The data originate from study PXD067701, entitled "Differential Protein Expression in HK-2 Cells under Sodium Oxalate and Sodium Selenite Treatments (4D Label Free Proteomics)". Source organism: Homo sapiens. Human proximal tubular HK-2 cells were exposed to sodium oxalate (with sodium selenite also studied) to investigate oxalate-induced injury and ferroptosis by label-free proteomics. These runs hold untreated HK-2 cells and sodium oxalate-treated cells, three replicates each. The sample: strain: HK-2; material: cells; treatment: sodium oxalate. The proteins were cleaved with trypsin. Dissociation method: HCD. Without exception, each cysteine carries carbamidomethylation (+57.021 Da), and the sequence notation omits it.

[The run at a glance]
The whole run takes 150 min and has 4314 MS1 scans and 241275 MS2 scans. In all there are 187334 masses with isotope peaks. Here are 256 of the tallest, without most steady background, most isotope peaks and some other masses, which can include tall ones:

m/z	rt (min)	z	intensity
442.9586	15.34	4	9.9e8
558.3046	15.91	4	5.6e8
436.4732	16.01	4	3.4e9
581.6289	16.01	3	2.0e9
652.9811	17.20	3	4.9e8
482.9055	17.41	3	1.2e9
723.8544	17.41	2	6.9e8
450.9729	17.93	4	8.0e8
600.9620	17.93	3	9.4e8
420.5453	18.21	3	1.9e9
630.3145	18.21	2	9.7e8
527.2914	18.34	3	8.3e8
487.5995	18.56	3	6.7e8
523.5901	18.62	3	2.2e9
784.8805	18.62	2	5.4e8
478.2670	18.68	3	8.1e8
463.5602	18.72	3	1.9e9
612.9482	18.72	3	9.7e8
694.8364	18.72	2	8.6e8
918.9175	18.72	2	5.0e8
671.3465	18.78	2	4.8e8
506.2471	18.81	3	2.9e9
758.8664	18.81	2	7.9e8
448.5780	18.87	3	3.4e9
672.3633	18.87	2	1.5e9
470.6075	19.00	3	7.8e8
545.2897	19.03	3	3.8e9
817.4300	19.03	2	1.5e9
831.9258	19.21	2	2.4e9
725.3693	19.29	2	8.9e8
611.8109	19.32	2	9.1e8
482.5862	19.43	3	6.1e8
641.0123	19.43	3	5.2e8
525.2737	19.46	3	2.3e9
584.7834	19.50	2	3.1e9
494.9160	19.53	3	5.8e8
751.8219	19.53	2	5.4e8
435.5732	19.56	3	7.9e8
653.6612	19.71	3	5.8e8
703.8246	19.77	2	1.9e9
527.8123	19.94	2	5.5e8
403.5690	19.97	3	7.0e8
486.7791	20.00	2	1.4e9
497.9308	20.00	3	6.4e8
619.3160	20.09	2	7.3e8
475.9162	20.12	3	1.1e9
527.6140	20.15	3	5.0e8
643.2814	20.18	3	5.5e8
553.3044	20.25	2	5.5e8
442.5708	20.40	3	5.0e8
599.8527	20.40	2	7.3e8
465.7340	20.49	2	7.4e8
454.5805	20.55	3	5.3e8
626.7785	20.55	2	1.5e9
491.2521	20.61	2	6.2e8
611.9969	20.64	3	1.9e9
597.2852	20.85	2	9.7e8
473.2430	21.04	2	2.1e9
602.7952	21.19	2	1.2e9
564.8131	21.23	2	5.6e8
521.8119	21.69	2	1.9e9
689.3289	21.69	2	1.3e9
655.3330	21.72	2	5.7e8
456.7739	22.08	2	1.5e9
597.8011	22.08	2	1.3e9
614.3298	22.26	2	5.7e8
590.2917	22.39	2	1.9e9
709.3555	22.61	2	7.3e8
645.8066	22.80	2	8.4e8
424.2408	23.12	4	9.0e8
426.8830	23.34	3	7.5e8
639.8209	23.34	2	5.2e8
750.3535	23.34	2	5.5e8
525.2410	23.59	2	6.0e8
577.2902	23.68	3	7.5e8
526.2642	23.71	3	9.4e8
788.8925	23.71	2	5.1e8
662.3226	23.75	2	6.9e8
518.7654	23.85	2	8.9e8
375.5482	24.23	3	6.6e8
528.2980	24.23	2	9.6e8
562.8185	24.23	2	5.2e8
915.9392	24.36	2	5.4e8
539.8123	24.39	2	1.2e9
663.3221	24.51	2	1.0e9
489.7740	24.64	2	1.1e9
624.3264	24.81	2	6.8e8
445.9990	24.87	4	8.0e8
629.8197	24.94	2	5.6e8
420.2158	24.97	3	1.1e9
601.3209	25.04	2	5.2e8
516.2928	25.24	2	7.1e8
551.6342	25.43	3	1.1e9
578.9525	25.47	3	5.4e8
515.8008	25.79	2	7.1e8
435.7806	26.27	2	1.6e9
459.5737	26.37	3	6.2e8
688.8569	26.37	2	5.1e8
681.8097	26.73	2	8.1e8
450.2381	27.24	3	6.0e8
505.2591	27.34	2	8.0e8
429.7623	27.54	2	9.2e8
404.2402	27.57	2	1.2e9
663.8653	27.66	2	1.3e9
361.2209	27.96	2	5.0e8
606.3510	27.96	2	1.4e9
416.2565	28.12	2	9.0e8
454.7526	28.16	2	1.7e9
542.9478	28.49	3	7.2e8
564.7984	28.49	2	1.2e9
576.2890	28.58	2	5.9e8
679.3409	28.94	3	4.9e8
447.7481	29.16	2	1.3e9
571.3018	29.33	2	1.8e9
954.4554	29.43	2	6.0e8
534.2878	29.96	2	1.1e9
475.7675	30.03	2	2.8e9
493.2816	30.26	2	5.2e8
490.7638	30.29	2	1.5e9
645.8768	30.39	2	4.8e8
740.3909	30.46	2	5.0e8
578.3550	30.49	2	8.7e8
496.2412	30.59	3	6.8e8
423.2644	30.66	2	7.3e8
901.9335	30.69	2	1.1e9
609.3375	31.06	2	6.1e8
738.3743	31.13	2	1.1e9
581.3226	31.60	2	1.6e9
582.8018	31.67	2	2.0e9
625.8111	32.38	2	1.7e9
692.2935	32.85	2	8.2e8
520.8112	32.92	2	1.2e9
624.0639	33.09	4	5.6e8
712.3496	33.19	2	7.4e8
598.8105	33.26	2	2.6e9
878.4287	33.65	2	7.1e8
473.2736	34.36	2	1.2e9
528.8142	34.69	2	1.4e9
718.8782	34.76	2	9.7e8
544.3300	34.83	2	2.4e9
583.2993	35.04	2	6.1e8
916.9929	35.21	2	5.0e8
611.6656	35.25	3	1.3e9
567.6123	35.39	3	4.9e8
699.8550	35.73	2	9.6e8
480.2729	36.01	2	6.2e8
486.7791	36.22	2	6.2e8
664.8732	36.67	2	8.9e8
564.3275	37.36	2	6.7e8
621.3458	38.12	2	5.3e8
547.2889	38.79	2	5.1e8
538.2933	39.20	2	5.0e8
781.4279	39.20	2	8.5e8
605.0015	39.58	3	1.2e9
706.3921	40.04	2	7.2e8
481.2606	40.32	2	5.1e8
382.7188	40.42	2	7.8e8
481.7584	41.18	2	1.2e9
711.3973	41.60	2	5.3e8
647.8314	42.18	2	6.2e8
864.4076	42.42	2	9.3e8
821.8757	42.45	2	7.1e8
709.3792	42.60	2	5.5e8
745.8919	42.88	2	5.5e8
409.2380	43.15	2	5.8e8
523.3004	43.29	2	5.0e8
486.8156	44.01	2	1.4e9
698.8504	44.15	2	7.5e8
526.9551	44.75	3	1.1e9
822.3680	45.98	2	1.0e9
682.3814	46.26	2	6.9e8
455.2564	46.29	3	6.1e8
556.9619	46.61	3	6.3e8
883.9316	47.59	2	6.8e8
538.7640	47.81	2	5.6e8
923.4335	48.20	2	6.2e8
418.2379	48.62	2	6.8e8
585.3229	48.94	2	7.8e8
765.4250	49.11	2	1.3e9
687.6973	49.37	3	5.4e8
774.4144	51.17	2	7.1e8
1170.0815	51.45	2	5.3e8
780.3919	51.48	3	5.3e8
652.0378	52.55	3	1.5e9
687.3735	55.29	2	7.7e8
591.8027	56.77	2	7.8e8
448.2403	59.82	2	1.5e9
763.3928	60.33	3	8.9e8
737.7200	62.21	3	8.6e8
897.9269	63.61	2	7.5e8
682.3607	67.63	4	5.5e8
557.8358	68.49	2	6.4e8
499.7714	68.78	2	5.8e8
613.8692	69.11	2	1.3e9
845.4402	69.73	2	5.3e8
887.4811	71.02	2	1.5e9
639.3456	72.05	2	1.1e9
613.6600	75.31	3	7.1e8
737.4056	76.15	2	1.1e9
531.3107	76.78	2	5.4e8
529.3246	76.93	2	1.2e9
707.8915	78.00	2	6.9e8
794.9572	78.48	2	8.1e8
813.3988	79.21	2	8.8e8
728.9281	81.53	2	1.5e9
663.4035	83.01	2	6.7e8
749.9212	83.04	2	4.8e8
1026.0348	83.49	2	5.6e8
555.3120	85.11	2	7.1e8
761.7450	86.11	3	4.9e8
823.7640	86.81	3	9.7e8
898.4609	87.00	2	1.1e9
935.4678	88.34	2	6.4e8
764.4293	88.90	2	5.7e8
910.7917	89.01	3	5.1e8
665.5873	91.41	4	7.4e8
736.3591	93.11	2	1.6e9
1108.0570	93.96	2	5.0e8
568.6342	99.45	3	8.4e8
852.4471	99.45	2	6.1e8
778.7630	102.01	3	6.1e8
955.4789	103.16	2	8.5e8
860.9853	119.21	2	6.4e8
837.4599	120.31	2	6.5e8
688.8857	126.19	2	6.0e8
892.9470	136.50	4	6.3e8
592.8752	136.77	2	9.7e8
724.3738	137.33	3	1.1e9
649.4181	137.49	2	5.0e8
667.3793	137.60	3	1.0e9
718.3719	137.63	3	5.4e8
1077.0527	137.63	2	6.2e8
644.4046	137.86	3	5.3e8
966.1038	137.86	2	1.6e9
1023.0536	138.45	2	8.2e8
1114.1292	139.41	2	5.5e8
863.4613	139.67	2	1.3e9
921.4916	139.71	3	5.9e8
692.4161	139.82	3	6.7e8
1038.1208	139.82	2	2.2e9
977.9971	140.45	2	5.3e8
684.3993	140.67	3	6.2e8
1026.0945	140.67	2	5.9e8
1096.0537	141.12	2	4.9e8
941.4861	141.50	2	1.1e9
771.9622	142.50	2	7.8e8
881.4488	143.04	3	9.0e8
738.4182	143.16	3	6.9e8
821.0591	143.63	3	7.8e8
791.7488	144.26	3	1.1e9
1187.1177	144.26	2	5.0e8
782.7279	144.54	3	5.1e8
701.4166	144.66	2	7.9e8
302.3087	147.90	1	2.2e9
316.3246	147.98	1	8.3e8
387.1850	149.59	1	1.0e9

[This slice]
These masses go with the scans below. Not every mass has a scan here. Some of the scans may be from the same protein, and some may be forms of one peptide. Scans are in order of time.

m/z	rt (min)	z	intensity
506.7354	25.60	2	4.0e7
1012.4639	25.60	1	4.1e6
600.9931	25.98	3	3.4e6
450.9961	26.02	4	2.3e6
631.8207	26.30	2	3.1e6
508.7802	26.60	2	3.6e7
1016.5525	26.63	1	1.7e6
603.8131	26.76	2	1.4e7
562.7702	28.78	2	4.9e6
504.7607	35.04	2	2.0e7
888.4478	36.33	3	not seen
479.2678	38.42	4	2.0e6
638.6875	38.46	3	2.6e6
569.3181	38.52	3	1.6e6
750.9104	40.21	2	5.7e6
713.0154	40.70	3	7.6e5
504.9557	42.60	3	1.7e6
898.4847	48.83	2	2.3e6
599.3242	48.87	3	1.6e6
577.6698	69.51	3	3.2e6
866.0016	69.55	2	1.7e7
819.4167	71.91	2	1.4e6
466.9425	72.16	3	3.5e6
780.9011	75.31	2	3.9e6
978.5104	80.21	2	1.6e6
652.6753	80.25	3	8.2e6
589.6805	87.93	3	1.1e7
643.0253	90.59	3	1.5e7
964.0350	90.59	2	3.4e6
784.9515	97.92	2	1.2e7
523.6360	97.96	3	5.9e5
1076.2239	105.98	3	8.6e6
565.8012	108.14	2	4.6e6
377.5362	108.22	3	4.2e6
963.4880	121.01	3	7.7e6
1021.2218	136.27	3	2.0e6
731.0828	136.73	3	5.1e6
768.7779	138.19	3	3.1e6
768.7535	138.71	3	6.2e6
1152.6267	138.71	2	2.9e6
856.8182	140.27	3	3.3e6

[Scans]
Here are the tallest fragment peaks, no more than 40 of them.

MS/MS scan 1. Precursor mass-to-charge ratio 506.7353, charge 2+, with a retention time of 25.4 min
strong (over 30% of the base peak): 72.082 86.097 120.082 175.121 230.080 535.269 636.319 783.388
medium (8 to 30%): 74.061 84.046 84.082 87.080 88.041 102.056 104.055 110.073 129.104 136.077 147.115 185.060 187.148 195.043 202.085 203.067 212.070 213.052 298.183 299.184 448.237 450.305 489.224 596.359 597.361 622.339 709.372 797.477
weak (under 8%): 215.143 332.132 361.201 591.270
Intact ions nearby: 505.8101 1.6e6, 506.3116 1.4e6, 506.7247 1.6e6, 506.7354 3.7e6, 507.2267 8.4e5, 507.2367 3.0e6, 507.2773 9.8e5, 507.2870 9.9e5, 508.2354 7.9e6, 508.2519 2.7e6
Likeliest peptide: DNFTSSWR - 99%
Source protein: Plectin (PLEC, Q15149)
Fragment assignments: 74.06 imm T | 88.04 a1 | 120.08 imm F | 175.12 y1 | 202.09 a2 | 212.07 b2-H2O | 213.05 b2-NH3 | 230.08 b2 | 361.20 y2 | 448.24 y3 | 535.27 y4 | 636.32 y5 | 783.39 y6

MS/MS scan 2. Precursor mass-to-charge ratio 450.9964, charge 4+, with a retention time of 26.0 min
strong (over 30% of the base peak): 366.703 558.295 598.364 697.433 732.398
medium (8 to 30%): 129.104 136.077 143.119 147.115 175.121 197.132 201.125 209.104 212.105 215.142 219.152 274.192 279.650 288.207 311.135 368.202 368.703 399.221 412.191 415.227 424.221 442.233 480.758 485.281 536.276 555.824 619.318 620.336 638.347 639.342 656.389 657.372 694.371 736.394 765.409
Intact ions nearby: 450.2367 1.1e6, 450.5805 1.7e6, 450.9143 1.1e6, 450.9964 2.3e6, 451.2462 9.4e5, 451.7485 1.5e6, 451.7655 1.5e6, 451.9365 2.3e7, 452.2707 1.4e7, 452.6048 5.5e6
Likeliest peptide: EAQIATGGIIDPVHSHR - 90%
Source protein: Plectin (PLEC, Q15149) (or a close relative)
Fragment assignments: 175.12 y1 | 311.14 b3-H2O | 366.70 y6^2+ | 424.22 b4-H2O | 442.23 b4 | 480.76 y8^2+ | 536.28 y4 | 732.40 y6 | 736.39 b15-H2O^2+

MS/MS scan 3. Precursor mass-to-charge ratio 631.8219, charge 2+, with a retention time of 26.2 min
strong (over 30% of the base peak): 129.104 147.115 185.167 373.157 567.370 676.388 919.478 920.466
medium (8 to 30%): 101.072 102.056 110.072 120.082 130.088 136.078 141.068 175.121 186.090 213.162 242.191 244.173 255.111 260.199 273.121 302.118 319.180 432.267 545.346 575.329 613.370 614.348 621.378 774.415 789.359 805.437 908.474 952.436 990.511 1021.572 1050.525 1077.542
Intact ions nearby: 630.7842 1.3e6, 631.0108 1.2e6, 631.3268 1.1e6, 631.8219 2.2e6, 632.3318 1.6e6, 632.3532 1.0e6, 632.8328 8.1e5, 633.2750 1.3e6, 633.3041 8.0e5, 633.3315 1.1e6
Likeliest peptide: GGASANEMLLSGR - 99%
Source protein: Isoform 2 of Chromodomain Y-like protein (CDYL, Q9Y232-2) (or a close relative)
Fragment assignments: 102.06 imm E | 175.12 y1 | 186.09 b3 | 255.11 b4-H2O | 273.12 b4 | 319.18 y3 | 432.27 y4 | 545.35 y5 | 676.39 y6 | 805.44 y7 | 919.48 y8 | 990.51 y9 | 1077.54 y10

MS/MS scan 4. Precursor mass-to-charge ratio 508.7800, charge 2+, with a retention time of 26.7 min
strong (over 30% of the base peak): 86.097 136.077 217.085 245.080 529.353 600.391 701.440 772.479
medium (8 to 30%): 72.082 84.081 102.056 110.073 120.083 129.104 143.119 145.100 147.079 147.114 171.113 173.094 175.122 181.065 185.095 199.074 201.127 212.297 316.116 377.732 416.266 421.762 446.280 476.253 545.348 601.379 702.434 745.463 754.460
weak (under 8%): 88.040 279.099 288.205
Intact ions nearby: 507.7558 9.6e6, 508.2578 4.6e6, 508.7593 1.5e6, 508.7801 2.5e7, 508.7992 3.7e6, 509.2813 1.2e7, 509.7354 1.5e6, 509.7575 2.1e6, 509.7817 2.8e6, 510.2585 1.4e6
Likeliest peptide: DEATALQLR - 99%
Source protein: Plectin (PLEC, Q15149)
Fragment assignments: 86.10 imm L/I | 88.04 a1 | 102.06 imm E | 145.10 internal-AT-CO | 173.09 internal-AT | 175.12 y1 | 217.09 a2 | 245.08 b2 | 288.21 y2 | 316.12 b3 | 377.73 y7-H2O^2+ | 416.27 y3 | 529.35 y4 | 600.39 y5 | 701.44 y6 | 754.46 y7-H2O | 772.48 y7

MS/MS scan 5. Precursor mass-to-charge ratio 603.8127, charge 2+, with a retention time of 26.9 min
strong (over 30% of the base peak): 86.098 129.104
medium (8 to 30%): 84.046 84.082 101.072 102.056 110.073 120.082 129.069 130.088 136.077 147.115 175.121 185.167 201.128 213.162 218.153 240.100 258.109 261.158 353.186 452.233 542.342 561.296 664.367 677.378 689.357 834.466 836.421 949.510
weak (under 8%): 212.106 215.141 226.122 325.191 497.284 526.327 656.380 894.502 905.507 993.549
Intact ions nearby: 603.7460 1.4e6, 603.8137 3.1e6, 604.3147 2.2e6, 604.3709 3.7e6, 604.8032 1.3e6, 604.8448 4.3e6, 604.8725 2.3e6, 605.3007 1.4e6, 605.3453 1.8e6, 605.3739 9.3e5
Likeliest peptide: EQLFQDEVAK - 99%
Source protein: Plectin (PLEC, Q15149)
Fragment assignments: 84.05 imm E-H2O | 84.08 imm K-NH3 | 86.10 imm L/I | 101.07 imm Q | 102.06 a1 | 120.08 imm F | 129.10 y1-H2O | 130.09 y1-NH3 | 147.12 y1 | 201.13 y2-NH3 | 218.15 y2 | 240.10 b2-H2O | 258.11 b2 | 353.19 b3-H2O | 561.30 y5 | 689.36 y6 | 836.42 y7 | 949.51 y8

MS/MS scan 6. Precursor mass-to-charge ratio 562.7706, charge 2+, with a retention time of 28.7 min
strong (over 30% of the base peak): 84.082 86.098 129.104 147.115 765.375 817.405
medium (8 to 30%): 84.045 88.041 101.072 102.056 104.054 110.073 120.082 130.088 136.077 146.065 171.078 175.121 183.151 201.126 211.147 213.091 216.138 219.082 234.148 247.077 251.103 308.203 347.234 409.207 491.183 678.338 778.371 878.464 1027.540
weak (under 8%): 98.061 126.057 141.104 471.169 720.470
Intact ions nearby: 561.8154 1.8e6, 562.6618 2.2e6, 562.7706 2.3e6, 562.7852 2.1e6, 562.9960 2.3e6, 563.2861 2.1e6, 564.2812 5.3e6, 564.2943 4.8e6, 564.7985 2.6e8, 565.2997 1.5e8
Likeliest peptide: DMLSGNAGGFR - 75%
Source protein: Plectin (PLEC, Q15149), if the peptide is right
Fragment assignments: 86.10 imm L/I | 88.04 a1 | 104.05 imm M | 120.08 imm F | 175.12 y1 | 219.08 a2 | 247.08 b2 | 678.34 y7 | 765.38 y8 | 878.46 y9

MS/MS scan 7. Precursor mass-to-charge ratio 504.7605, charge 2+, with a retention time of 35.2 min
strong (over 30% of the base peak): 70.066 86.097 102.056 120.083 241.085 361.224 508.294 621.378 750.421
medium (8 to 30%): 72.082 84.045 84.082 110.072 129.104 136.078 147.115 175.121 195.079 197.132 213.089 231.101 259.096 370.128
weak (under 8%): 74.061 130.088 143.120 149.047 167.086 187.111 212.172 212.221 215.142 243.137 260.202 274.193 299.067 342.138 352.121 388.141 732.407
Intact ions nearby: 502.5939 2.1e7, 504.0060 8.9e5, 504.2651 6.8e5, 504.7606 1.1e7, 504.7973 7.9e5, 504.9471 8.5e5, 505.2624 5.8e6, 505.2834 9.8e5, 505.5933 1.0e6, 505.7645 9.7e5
Likeliest peptide: EEELFSVR - 99%
Source protein: Plectin (PLEC, Q15149)
Fragment assignments: 72.08 imm V | 84.05 imm E-H2O | 86.10 imm L/I | 102.06 a1 | 120.08 imm F | 175.12 y1 | 187.11 internal-SV | 215.14 internal-EL-CO | 231.10 a2 | 241.09 b2-H2O | 243.14 internal-EL | 259.10 b2 | 274.19 y2 | 361.22 y3 | 370.13 b3-H2O | 388.14 b3 | 508.29 y4 | 621.38 y5 | 732.41 y6-H2O | 750.42 y6

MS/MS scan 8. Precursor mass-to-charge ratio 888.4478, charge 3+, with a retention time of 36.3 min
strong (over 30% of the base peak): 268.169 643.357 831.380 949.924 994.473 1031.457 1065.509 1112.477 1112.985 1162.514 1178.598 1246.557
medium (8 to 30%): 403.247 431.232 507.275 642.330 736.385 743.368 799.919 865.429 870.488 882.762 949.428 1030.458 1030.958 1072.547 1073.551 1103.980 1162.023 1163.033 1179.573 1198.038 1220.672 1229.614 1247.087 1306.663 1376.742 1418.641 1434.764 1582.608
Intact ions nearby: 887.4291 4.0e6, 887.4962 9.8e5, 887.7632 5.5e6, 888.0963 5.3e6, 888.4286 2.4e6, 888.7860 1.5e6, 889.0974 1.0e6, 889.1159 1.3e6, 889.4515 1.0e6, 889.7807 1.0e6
Likeliest peptide: RLQEDKEQMAQQLAEETQGFQR - 90%
Source protein: Plectin (PLEC, Q15149)
Fragment assignments: 507.28 y4 | 642.33 b5 | 736.39 y6 | 743.37 b12^2+ | 799.92 b13^2+ | 865.43 y7 | 882.76 precursor-NH3^3+ | 994.47 y8 | 1065.51 y9 | 1178.60 y10 | 1229.61 b10 | 1306.66 y11

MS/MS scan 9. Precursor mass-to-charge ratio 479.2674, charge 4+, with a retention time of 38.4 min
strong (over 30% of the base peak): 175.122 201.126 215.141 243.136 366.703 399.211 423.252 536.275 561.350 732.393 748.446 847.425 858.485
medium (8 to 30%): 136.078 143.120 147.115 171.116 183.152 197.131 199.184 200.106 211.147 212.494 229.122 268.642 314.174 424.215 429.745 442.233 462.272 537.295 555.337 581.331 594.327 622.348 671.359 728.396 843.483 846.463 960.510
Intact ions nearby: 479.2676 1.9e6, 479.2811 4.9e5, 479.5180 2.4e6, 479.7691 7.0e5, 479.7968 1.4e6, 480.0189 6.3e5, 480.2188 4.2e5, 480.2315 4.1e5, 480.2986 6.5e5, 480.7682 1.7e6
Relative to scan 2, this peptide measures about 113.08 Da heavier. Shared peaks include that scan's y1, y4, y6 and y6^2+. Shifted by that mass, divided by the ion's charge: that scan's y8^2+ to 537.30 (y9^2+ here).
Likeliest peptide: LEAQIATGGIIDPVHSHR - 99%
Source protein: Plectin (PLEC, Q15149) (or a close relative)
Fragment assignments: 143.12 internal-GI-CO | 171.12 internal-GI | 175.12 y1 | 197.13 internal-PV | 200.11 y3^2+ | 201.13 internal-ID-CO | 215.14 a2 | 229.12 internal-ID | 243.14 b2 | 268.64 y4^2+ | 314.17 b3 | 366.70 y6^2+ | 399.21 y3 | 424.22 y7^2+ | 442.23 b4 | 536.28 y4 | 537.30 y9^2+ | 594.33 y11^2+ | 671.36 y13-H2O^2+ | 728.40 y14-NH3^2+ | 732.39 y6 | 847.43 y7 | 960.51 y8

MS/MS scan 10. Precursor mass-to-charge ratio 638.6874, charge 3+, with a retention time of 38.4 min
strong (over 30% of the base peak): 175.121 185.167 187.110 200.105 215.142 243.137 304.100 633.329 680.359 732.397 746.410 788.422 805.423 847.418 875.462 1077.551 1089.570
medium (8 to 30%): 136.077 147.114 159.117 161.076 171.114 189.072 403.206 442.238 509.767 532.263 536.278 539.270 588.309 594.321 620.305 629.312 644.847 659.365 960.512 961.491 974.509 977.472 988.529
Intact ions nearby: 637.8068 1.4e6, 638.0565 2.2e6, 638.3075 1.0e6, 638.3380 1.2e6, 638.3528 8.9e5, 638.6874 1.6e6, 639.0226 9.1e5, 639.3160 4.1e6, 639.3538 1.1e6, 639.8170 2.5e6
Same neutral mass as scan 9, at another charge and at about the same time. The peaks in common include scan 9's b4, y1, y3^2+, y4, y6, y7, y8 and y11^2+.
Likeliest peptide: LEAQIATGGIIDPVHSHR - 98%
Source protein: Plectin (PLEC, Q15149) (or a close relative)
Fragment assignments: 175.12 y1 | 200.11 y3^2+ | 215.14 a2 | 243.14 b2 | 442.24 b4 | 536.28 y4 | 594.32 y11^2+ | 644.85 y12^2+ | 680.36 y13^2+ | 732.40 y6 | 847.42 y7 | 960.51 y8

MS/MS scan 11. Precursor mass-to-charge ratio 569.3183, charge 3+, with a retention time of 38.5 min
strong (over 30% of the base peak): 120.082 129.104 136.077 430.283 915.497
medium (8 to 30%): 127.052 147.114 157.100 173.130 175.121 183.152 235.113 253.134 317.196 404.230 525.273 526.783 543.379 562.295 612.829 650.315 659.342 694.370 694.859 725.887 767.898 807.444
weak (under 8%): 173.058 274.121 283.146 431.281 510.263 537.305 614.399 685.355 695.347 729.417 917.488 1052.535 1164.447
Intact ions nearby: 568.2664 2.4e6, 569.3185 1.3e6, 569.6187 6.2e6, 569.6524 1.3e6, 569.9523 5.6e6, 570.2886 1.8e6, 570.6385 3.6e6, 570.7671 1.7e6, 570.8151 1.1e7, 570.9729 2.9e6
Likeliest peptide: GVVGPELHEQLLSAEK - 50%
Source protein: Plectin (PLEC, Q15149), if the peptide is right
Fragment assignments: 129.10 a2 | 147.11 y1 | 157.10 b2 | 725.89 y13^2+ | 917.49 y8

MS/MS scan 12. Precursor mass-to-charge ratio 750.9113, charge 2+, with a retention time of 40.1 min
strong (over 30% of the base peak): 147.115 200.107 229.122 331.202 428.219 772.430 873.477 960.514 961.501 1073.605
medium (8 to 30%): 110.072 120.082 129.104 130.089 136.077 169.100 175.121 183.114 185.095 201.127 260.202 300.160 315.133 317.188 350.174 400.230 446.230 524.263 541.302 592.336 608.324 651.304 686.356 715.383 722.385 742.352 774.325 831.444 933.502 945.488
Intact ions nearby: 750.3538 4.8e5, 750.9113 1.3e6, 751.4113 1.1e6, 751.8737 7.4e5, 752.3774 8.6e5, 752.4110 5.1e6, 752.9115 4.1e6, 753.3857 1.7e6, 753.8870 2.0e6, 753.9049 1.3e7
Likeliest peptide: LDAQLSTGGIVDPSK - 99%
Source protein: Plectin (PLEC, Q15149)
Fragment assignments: 129.10 y1-H2O | 130.09 y1-NH3 | 147.12 y1 | 185.10 internal-PS | 200.11 internal-AQ | 201.13 a2 | 229.12 b2 | 300.16 b3 | 315.13 internal-DAQ | 331.20 y3 | 428.22 b4 | 446.23 y4 | 541.30 b5 | 592.34 y12-H2O^2+ | 772.43 y8 | 873.48 y9 | 960.51 y10 | 1073.61 y11

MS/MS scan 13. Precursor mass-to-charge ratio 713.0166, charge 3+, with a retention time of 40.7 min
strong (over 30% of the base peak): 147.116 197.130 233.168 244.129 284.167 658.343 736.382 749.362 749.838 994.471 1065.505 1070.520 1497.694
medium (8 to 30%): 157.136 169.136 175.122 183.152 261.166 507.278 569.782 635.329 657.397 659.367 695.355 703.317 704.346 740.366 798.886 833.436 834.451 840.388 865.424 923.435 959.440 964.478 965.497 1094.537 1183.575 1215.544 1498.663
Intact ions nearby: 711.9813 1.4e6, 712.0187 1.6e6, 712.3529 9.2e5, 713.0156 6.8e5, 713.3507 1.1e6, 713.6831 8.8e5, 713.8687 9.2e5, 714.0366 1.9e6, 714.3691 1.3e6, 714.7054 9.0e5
Relative to scan 8, the neutral mass is about 526.29 Da lighter. Shared peaks include scan 8's y4, y6, y7, y8 and y9. Moved by the same mass: scan 8's b10 to 703.32 (b6 here).
Likeliest peptide: DKEQMAQQLAEETQGFQR - 99%
Source protein: Plectin (PLEC, Q15149)
Fragment assignments: 175.12 y1 | 244.13 b2 | 507.28 y4 | 635.33 y5 | 703.32 b6 | 736.38 y6 | 865.42 y7 | 959.44 b8 | 994.47 y8 | 1065.51 y9

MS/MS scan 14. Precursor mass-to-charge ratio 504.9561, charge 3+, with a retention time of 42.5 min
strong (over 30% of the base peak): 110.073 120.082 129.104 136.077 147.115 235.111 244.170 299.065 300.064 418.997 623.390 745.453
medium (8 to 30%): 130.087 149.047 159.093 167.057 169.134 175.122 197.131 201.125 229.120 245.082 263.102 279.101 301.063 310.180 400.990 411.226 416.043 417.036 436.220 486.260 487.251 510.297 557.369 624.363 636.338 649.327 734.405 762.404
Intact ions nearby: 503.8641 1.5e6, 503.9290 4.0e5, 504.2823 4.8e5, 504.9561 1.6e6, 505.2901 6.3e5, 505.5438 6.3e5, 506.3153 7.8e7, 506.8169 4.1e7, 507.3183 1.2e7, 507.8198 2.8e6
Likeliest peptide: IKDYELQLVTYK - 99%
Source protein: Plectin (PLEC, Q15149)
Fragment assignments: 129.10 y1-H2O | 130.09 y1-NH3 | 136.08 imm Y | 147.12 y1 | 310.18 y2 | 411.23 y3 | 510.30 y4 | 623.39 y5 | 636.34 y10^2+ | 649.33 b5 | 734.41 y6-NH3 | 762.40 b6

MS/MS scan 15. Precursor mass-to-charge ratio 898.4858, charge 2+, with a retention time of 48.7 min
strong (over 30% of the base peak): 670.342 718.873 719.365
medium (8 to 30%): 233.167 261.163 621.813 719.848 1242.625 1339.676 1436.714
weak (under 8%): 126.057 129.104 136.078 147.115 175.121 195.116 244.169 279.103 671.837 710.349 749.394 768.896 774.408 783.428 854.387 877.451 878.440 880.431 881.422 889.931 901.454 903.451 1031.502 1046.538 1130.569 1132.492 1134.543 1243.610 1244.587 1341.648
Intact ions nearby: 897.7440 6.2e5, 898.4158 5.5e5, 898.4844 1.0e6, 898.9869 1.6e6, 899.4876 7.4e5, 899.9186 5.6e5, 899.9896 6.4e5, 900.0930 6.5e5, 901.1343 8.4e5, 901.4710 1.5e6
Likeliest peptide: FLVPPPNQEAQEAVTR - 99%
Source protein: Plectin (PLEC, Q15149)
Fragment assignments: 175.12 y1 | 195.12 internal-PP | 233.17 a2 | 261.16 b2 | 621.81 y11^2+ | 670.34 y12^2+ | 710.35 y13-NH3^2+ | 718.87 y13^2+ | 774.41 y7 | 903.45 y8 | 1242.63 y11 | 1339.68 y12 | 1436.71 y13

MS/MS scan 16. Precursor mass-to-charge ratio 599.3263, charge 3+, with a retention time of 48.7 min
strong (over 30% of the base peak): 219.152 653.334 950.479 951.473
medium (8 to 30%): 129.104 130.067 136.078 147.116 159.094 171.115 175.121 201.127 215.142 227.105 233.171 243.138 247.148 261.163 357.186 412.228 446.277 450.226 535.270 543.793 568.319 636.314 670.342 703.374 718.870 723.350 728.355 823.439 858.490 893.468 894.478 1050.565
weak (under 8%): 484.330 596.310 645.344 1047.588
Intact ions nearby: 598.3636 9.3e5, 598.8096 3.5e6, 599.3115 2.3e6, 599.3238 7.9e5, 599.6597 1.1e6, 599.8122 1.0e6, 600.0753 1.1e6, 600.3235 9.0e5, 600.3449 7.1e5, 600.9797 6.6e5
The same neutral mass as scan 15, in a different charge state and at about the same time. Shared peaks include that scan's b2, y1, y12^2+ and y13^2+.
Likeliest peptide: FLVPPPNQEAQEAVTR - 90%
Source protein: Plectin (PLEC, Q15149)
Fragment assignments: 175.12 y1 | 261.16 b2 | 446.28 y4 | 670.34 y12^2+ | 718.87 y13^2+

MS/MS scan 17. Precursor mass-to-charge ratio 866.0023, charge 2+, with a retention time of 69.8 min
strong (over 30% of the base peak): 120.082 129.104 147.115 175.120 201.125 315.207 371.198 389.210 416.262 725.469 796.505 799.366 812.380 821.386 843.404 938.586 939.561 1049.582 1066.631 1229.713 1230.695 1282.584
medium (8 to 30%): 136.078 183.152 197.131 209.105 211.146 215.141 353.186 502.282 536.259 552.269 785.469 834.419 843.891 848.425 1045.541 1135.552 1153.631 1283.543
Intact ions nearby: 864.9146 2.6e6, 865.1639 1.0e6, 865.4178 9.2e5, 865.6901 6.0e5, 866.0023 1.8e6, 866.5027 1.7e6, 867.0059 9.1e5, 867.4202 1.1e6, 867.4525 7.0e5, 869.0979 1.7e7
Likeliest peptide: ISSTLYQAAAPVLTPAK - 99%
Source protein: Dolichyl-diphosphooligosaccharide--protein glycosyltransferase subunit KCP2 (KRTCAP2, Q8N6L1)
Fragment assignments: 129.10 y1-H2O | 136.08 imm Y | 147.12 y1 | 201.13 b2 | 315.21 y3 | 371.20 b4-H2O | 389.21 b4 | 416.26 y4 | 725.47 y7 | 796.51 y8 | 938.59 y10 | 1066.63 y11 | 1229.71 y12

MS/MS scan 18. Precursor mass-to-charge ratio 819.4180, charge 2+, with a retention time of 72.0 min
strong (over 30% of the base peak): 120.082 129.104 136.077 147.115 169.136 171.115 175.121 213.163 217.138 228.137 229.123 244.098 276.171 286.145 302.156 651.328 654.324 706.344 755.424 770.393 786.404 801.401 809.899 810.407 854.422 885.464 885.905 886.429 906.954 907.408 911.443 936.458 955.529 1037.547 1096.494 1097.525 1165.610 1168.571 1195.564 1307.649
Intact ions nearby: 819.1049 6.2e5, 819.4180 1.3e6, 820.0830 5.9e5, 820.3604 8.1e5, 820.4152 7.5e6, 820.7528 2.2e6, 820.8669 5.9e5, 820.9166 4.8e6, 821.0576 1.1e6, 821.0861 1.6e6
Likeliest peptide: QDLLAWVEENQHR - 55%
Source protein: Plectin (PLEC, Q15149), if the peptide is right
Fragment assignments: 175.12 y1 | 810.41 precursor-H2O^2+ | 911.44 y7 | 1097.53 y8 | 1168.57 y9

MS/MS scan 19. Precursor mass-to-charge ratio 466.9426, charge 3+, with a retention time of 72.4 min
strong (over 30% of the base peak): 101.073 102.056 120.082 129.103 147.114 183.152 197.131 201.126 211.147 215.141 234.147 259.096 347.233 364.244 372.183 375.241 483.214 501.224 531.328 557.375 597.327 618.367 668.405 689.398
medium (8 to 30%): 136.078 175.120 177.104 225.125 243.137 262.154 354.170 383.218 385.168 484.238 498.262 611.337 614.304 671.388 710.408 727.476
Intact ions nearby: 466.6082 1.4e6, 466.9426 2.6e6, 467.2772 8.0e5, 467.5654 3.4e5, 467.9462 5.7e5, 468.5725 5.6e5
Likeliest peptide: VPASELLASGVLSR - 99%
Source protein: Plectin (PLEC, Q15149)
Fragment assignments: 102.06 imm E | 175.12 y1 | 197.13 b2 | 262.15 y2 | 375.24 y3 | 484.24 b5 | 498.26 internal-PASEL | 531.33 y5 | 597.33 b6 | 618.37 y6 | 671.39 y7-H2O | 689.40 y7 | 710.41 b7

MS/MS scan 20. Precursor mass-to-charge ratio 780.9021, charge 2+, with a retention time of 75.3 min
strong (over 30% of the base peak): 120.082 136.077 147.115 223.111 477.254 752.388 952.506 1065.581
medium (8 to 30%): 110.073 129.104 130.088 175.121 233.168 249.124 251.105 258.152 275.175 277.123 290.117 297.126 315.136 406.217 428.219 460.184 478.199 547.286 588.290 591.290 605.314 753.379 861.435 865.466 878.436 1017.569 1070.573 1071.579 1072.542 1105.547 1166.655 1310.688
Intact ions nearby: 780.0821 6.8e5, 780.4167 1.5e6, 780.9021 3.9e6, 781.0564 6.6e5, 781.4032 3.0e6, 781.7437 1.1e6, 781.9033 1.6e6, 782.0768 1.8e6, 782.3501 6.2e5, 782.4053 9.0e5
Likeliest peptide: YSGSTISLFQAMQK - 99%
Source protein: Plectin (PLEC, Q15149)
Fragment assignments: 120.08 imm F | 129.10 y1-H2O | 130.09 y1-NH3 | 136.08 imm Y | 147.12 y1 | 223.11 a2 | 251.11 b2 | 258.15 y2-NH3 | 275.18 y2 | 290.12 b3-H2O | 406.22 y3 | 477.25 y4 | 478.20 b5-H2O | 588.29 y5-NH3 | 591.29 b6-H2O | 605.31 y5 | 752.39 y6 | 865.47 y7 | 952.51 y8 | 1065.58 y9 | 1166.66 y10 | 1310.69 y12

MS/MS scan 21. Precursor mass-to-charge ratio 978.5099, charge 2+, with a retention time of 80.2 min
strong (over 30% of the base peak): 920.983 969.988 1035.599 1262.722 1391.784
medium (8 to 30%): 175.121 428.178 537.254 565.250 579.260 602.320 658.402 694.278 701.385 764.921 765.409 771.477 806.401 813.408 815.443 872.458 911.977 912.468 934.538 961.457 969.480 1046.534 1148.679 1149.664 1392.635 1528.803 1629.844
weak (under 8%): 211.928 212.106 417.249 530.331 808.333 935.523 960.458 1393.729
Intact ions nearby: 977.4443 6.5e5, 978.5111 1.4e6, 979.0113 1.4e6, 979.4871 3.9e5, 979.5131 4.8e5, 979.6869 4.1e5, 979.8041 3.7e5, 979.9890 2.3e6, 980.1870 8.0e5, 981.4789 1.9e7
Likeliest peptide: DPNTHENLTYLQLLER - 99%
Source protein: Plectin (PLEC, Q15149) (or a close relative)
Fragment assignments: 175.12 y1 | 212.11 internal-PN | 417.25 y3 | 428.18 b4 | 530.33 y4 | 565.25 b5 | 579.26 internal-PNTHE | 658.40 y5 | 694.28 b6 | 764.92 y12^2+ | 771.48 y6 | 808.33 b7 | 815.44 y13^2+ | 872.46 y14^2+ | 911.98 y15-H2O^2+ | 912.47 y15-NH3^2+ | 920.98 y15^2+ | 934.54 y7 | 969.48 precursor-H2O^2+ | 969.99 precursor-NH3^2+ | 1035.60 y8 | 1148.68 y9 | 1262.72 y10 | 1391.78 y11 | 1528.80 y12 | 1629.84 y13

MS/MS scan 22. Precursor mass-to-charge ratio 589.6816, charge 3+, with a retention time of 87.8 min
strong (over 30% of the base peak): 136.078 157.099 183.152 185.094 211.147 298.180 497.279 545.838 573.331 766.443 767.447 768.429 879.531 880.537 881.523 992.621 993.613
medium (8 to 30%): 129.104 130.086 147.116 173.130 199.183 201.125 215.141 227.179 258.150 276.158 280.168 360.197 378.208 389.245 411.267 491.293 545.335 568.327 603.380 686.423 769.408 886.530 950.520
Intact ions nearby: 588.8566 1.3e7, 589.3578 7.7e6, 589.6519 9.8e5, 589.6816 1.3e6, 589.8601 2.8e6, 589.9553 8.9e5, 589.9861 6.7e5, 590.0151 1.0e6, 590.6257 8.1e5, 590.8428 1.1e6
Likeliest peptide: RPDQLTGLSLLPLSEK - 35%
Source protein: Plectin (PLEC, Q15149), if the peptide is right
Fragment assignments: 130.09 y1-NH3 | 185.09 b3^2+ | 276.16 y2 | 491.29 y9-H2O^2+ | 573.33 y5 | 886.53 y8 | 950.52 b9-H2O

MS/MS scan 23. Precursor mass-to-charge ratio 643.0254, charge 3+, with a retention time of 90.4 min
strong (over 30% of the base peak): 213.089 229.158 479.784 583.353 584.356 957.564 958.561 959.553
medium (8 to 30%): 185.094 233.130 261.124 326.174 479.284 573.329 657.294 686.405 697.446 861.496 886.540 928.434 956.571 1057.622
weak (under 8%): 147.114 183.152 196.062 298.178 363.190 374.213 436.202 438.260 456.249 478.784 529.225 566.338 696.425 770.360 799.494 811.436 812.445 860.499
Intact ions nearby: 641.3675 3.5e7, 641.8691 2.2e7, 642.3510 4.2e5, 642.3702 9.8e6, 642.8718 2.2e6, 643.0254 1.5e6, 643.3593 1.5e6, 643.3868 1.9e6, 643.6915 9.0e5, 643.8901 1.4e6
Likeliest peptide: CRPDQLTGLSLLPLSEK - 90%
Source protein: Plectin (PLEC, Q15149)
Fragment assignments: 147.11 y1 | 363.19 y3 | 436.20 b7^2+ | 529.23 b4 | 573.33 y5 | 657.29 b5 | 686.41 y6 | 770.36 b6 | 799.49 y7 | 886.54 y8 | 928.43 b8

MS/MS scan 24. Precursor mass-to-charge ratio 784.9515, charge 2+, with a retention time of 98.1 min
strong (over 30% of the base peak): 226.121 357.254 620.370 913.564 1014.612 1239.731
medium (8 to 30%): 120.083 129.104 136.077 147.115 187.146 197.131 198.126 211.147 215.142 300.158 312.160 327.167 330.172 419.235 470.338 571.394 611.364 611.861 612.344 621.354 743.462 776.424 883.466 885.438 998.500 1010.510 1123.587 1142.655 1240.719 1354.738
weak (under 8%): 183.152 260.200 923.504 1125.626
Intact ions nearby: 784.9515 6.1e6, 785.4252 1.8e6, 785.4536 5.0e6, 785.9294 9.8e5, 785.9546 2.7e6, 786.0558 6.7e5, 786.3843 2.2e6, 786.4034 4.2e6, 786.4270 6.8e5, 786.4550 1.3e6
Likeliest peptide: ITDPQTGLCLLPLK - 99%
Source protein: Plectin (PLEC, Q15149)
Fragment assignments: 129.10 y1-H2O | 147.12 y1 | 183.15 internal-LP-CO | 187.15 a2 | 197.13 b2-H2O | 198.13 internal-PQ-CO | 211.15 internal-LP | 215.14 b2 | 226.12 internal-PQ | 260.20 y2 | 312.16 b3-H2O | 330.17 b3 | 357.25 y3 | 470.34 y4 | 611.36 y11-H2O^2+ | 611.86 y11-NH3^2+ | 620.37 y11^2+ | 743.46 y6 | 776.42 precursor-NH3^2+ | 913.56 y8 | 1014.61 y9 | 1142.66 y10 | 1239.73 y11 | 1354.74 y12

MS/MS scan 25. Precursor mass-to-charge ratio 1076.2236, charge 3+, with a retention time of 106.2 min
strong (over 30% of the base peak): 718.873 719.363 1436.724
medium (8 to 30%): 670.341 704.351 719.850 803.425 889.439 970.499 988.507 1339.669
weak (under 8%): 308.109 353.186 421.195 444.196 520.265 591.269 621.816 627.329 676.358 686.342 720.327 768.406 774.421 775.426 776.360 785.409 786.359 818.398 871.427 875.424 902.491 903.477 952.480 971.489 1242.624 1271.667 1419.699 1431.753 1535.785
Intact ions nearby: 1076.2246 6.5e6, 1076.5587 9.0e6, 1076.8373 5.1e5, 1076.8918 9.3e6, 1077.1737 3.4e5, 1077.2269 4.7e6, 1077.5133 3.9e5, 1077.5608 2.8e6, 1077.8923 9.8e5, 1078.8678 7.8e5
Compared with scan 15, this peptide measures about 1430.69 Da heavier. The peaks in common include that scan's y7, y11, y11^2+, y12, y12^2+, y13 and y13^2+.
Likeliest peptide: VLSSSGSEAAVPSVCFLVPPPNQEAQEAVTR - 90%
Source protein: Plectin (PLEC, Q15149)
Fragment assignments: 308.11 internal-CF | 421.20 internal-CFL | 444.20 internal-PSVC | 520.27 internal-VCFL | 591.27 internal-PSVCF | 621.82 y11^2+ | 670.34 y12^2+ | 704.35 internal-PSVCFL | 718.87 y13^2+ | 768.41 y14^2+ | 774.42 y7 | 818.40 b9 | 871.43 b10-H2O | 889.44 b10 | 970.50 b11-H2O | 988.51 b11 | 1242.62 y11 | 1271.67 b14 | 1339.67 y12 | 1419.70 y13-NH3 | 1436.72 y13 | 1535.79 y14

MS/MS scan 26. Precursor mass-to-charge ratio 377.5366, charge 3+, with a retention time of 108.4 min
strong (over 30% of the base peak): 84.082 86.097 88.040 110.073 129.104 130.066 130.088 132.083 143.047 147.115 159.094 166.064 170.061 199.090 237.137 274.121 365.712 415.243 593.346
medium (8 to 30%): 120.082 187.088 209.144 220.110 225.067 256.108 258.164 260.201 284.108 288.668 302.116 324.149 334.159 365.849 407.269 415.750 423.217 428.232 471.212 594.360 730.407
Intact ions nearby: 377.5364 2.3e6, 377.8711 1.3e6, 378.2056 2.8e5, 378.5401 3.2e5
Likeliest peptide: DWVHWFLK - 99%
Source protein: Membrane-bound acylglycerophosphatidylinositol O-acyltransferase MBOAT7 (MBOAT7, Q96N66)
Fragment assignments: 84.08 imm K-NH3 | 86.10 imm L/I | 88.04 a1 | 110.07 imm H | 120.08 imm F | 129.10 y1-H2O | 130.09 y1-NH3 | 147.12 y1 | 159.09 imm W | 237.14 internal-VH | 260.20 y2 | 274.12 a2 | 284.11 b2-H2O | 288.67 y4-NH3^2+ | 302.12 b2 | 324.15 internal-HW | 334.16 internal-WF | 365.71 y5^2+ | 407.27 y3 | 415.24 y6^2+ | 423.22 internal-WVH | 593.35 y4 | 730.41 y5

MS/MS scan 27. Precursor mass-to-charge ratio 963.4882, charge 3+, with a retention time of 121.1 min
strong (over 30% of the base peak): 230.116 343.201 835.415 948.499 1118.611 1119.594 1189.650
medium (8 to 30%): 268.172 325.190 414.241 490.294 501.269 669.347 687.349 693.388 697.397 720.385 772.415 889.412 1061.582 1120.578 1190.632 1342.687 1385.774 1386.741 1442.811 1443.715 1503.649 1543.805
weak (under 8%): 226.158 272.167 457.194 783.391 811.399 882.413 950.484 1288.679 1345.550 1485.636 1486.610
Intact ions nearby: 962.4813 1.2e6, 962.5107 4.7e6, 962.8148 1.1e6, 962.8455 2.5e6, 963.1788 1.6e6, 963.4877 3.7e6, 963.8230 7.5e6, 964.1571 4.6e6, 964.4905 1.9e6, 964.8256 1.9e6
Likeliest peptide: TQLASWSDPTEETGPVAGILDTETLEK - 99%
Source protein: Plectin (PLEC, Q15149)
Fragment assignments: 230.12 b2 | 325.19 b3-H2O | 343.20 b3 | 414.24 b4 | 490.29 y4 | 501.27 b5 | 669.35 b6-H2O | 687.35 b6 | 693.39 y13^2+ | 720.39 y6 | 772.42 y15^2+ | 835.42 y7 | 889.41 b8 | 948.50 y8 | 1061.58 y9 | 1118.61 y10 | 1189.65 y11 | 1288.68 y12 | 1385.77 y13 | 1442.81 y14 | 1485.64 b14-H2O | 1486.61 b14-NH3 | 1503.65 b14 | 1543.81 y15

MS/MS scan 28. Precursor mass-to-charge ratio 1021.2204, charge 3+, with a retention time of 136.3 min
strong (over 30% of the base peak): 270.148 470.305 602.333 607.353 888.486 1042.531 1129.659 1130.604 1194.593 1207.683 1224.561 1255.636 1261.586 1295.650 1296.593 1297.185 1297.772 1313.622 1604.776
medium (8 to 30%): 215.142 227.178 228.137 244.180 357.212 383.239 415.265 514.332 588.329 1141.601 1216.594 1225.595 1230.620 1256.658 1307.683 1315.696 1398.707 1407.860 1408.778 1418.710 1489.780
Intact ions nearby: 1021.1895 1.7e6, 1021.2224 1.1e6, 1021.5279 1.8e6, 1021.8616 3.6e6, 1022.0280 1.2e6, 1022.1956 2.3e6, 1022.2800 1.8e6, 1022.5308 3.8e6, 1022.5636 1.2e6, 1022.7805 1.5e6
Likeliest peptide: KDLLPSDMAVALLEAQAGTGHIIDPATSAR - 60%
Source protein: Plectin (PLEC, Q15149), if the peptide is right
Fragment assignments: 357.21 b3 | 470.31 b4 | 602.33 y6 | 1141.60 b11 | 1230.62 b24^2+ | 1295.65 y13

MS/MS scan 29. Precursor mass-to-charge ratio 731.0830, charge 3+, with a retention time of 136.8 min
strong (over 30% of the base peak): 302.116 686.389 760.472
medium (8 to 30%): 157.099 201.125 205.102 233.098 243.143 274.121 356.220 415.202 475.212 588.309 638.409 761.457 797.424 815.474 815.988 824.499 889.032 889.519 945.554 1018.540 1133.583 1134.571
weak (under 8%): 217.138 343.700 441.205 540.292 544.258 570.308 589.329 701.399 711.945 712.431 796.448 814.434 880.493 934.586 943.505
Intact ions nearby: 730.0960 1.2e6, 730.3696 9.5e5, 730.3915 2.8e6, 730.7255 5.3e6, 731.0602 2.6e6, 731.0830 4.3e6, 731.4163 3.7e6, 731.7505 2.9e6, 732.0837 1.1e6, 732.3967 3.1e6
Likeliest peptide: DWLEQPFPGAVPSLRPLLR - 90%
Source protein: Membrane-bound acylglycerophosphatidylinositol O-acyltransferase MBOAT7 (MBOAT7, Q96N66)
Fragment assignments: 201.13 internal-SL | 274.12 a2 | 302.12 b2 | 415.20 b3 | 638.41 y12^2+ | 711.95 y13^2+ | 760.47 y14^2+ | 815.99 y15-NH3^2+ | 824.50 y15^2+ | 880.49 y16-NH3^2+ | 889.03 y16^2+ | 934.59 y8-NH3 | 943.51 b17-H2O^2+ | 945.55 y17^2+

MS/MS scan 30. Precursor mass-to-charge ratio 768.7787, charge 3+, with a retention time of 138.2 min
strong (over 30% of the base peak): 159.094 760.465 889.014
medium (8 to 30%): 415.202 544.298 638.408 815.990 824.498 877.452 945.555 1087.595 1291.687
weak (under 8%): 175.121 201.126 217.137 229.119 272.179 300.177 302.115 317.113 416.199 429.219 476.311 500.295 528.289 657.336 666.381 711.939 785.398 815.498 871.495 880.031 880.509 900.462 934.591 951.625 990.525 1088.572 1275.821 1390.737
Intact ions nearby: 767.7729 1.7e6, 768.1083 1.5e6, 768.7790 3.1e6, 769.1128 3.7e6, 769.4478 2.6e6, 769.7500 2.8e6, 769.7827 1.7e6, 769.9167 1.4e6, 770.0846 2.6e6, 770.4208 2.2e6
Compared with scan 29, this peptide measures about 113.09 Da heavier. Recurring here: scan 29's y12^2+, y13^2+, y14^2+, y15^2+, y16^2+ and y17^2+. Moved by the same mass: that scan's b2 to 415.20 (b3 here), b3 to 528.29 (b4 here).
Likeliest peptide: LDWLEQPFPGAVPSLRPLLR - 90%
Source protein: Membrane-bound acylglycerophosphatidylinositol O-acyltransferase MBOAT7 (MBOAT7, Q96N66)
Fragment assignments: 159.09 imm W | 175.12 y1 | 201.13 a2 | 229.12 b2 | 272.18 internal-WL-CO | 300.18 internal-WL | 302.12 internal-DW | 415.20 b3 | 429.22 internal-WLE | 476.31 y8^2+ | 500.30 a4 | 528.29 b4 | 638.41 y12^2+ | 657.34 b5 | 711.94 y13^2+ | 760.47 y14^2+ | 785.40 b6 | 815.50 y15-H2O^2+ | 815.99 y15-NH3^2+ | 824.50 y15^2+ | 880.03 y16-H2O^2+ | 880.51 y16-NH3^2+ | 889.01 y16^2+ | 934.59 y8-NH3 | 945.56 y17^2+ | 951.63 y8 | 1087.60 y19-NH3^2+ | 1275.82 y12

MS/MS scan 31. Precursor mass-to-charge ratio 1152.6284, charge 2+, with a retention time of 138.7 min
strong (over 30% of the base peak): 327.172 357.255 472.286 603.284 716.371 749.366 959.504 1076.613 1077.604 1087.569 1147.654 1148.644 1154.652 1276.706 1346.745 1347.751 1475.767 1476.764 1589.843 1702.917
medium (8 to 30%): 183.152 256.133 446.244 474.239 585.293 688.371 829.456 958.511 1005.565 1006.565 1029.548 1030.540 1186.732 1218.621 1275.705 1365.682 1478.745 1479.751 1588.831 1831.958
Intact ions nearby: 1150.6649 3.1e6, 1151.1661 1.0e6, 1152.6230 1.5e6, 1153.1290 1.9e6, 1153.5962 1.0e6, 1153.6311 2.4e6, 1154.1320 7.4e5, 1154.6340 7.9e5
Likeliest peptide: PGTAFELLEAQAATGYVIDPIK - 99%
Source protein: Plectin (PLEC, Q15149)
Fragment assignments: 256.13 b3 | 327.17 b4 | 357.26 y3 | 446.24 a5 | 472.29 y4 | 474.24 b5 | 603.28 b6 | 688.37 a7 | 716.37 b7 | 829.46 b8 | 958.51 b9 | 1005.57 y9 | 1006.57 y9 13C | 1029.55 b10 | 1076.61 y10 | 1147.65 y11 | 1275.71 y12 | 1276.71 y12 13C | 1346.75 y13 | 1347.75 y13 13C | 1475.77 y14

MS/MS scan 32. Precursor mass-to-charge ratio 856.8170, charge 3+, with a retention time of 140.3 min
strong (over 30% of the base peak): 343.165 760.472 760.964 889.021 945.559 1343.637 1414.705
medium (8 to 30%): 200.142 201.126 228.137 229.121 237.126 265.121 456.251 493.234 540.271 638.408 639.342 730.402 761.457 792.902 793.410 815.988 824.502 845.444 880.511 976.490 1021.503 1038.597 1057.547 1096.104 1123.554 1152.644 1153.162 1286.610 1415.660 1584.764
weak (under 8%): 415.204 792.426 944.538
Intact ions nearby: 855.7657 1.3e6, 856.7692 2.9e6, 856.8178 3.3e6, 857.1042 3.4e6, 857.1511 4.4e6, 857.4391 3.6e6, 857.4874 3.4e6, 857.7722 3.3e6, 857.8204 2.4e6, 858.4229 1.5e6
Compared with scan 30, the neutral mass is about 264.11 Da heavier. The peaks in common include scan 30's y12^2+, y14^2+, y15^2+, y16^2+ and y17^2+. Shifted by that mass: that scan's b2 to 493.23 (b4 here).
Likeliest peptide: TYLDWLEQPFPGAVPSLRPLLR - 90%
Source protein: Membrane-bound acylglycerophosphatidylinositol O-acyltransferase MBOAT7 (MBOAT7, Q96N66)
Fragment assignments: 201.13 internal-SL | 228.14 internal-GAV | 229.12 internal-LD | 237.13 a2 | 265.12 b2 | 415.20 internal-LDW | 493.23 b4 | 638.41 y12^2+ | 760.47 y14^2+ | 815.99 y15-NH3^2+ | 824.50 y15^2+ | 880.51 y16-NH3^2+ | 889.02 y16^2+ | 945.56 y17^2+ | 1038.60 y18^2+ | 1096.10 y19^2+ | 1152.64 y20^2+

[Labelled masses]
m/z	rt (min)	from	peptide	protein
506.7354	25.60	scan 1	DNFTSSWR	PLEC
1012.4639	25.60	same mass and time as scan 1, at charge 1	DNFTSSWR	PLEC
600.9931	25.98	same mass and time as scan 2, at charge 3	EAQIATGGIIDPVHSHR	PLEC (or a close relative)
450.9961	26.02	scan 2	EAQIATGGIIDPVHSHR	PLEC (or a close relative)
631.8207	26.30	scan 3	GGASANEMLLSGR	CDYL (or a close relative)
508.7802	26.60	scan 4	DEATALQLR	PLEC
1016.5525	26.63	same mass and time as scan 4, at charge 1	DEATALQLR	PLEC
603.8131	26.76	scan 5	EQLFQDEVAK	PLEC
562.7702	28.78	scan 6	DMLSGNAGGFR (uncertain)	PLEC, if the peptide is right
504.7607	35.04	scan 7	EEELFSVR	PLEC
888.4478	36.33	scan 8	RLQEDKEQMAQQLAEETQGFQR	PLEC
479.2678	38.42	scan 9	LEAQIATGGIIDPVHSHR	PLEC (or a close relative)
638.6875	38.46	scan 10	LEAQIATGGIIDPVHSHR	PLEC (or a close relative)
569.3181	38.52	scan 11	GVVGPELHEQLLSAEK (uncertain)	PLEC, if the peptide is right
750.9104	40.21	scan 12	LDAQLSTGGIVDPSK	PLEC
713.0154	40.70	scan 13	DKEQMAQQLAEETQGFQR	PLEC
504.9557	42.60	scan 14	IKDYELQLVTYK	PLEC
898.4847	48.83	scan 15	FLVPPPNQEAQEAVTR	PLEC
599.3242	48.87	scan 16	FLVPPPNQEAQEAVTR	PLEC
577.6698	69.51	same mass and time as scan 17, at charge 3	ISSTLYQAAAPVLTPAK	KRTCAP2
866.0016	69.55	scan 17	ISSTLYQAAAPVLTPAK	KRTCAP2
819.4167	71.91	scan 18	QDLLAWVEENQHR (uncertain)	PLEC, if the peptide is right
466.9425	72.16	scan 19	VPASELLASGVLSR	PLEC
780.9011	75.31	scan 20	YSGSTISLFQAMQK	PLEC
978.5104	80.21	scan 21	DPNTHENLTYLQLLER	PLEC (or a close relative)
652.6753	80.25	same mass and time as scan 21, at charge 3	DPNTHENLTYLQLLER	PLEC (or a close relative)
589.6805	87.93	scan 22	RPDQLTGLSLLPLSEK (only a guess)	PLEC, if the peptide is right
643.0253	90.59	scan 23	CRPDQLTGLSLLPLSEK	PLEC
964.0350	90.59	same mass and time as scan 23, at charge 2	CRPDQLTGLSLLPLSEK	PLEC
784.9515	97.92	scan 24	ITDPQTGLCLLPLK	PLEC
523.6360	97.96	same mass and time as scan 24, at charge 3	ITDPQTGLCLLPLK	PLEC
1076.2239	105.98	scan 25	VLSSSGSEAAVPSVCFLVPPPNQEAQEAVTR	PLEC
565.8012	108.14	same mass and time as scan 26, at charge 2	DWVHWFLK	MBOAT7
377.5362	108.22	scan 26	DWVHWFLK	MBOAT7
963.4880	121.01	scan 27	TQLASWSDPTEETGPVAGILDTETLEK	PLEC
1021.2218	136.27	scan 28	KDLLPSDMAVALLEAQAGTGHIIDPATSAR (uncertain)	PLEC, if the peptide is right
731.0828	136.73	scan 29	DWLEQPFPGAVPSLRPLLR	MBOAT7
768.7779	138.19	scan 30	LDWLEQPFPGAVPSLRPLLR	MBOAT7
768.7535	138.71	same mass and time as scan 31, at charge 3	PGTAFELLEAQAATGYVIDPIK	PLEC
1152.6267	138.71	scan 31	PGTAFELLEAQAATGYVIDPIK	PLEC
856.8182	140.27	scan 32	TYLDWLEQPFPGAVPSLRPLLR	MBOAT7

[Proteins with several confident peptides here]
- Scans 1, 2, 4, 5, 7, 8, 9, 10, 12, 13, 14, 15, 16, 19, 20, 21, 23, 24, 25, 27 and 31: 19 peptides of Plectin (PLEC, Q15149). These scans cover residues 318-325, 978-1008, 1416-1427, 2364-2371, 2482-2503, 2654-2663, 2992-3007, 3271-3285, 3336-3352, 3449-3462, 3577-3590, 3602-3619, 4041-4049, 4097-4118, 4246-4259 and 4402-4428 of its 4684 residues. 3 of the peptides could also come from a close relative. Scans 6, 11, 18, 22 and 28 may belong here too.
- Scans 26, 29, 30 and 32: 4 peptides of Membrane-bound acylglycerophosphatidylinositol O-acyltransferase MBOAT7 (MBOAT7, Q96N66). These scans cover residues 172-193 and 396-403 of its 472 residues.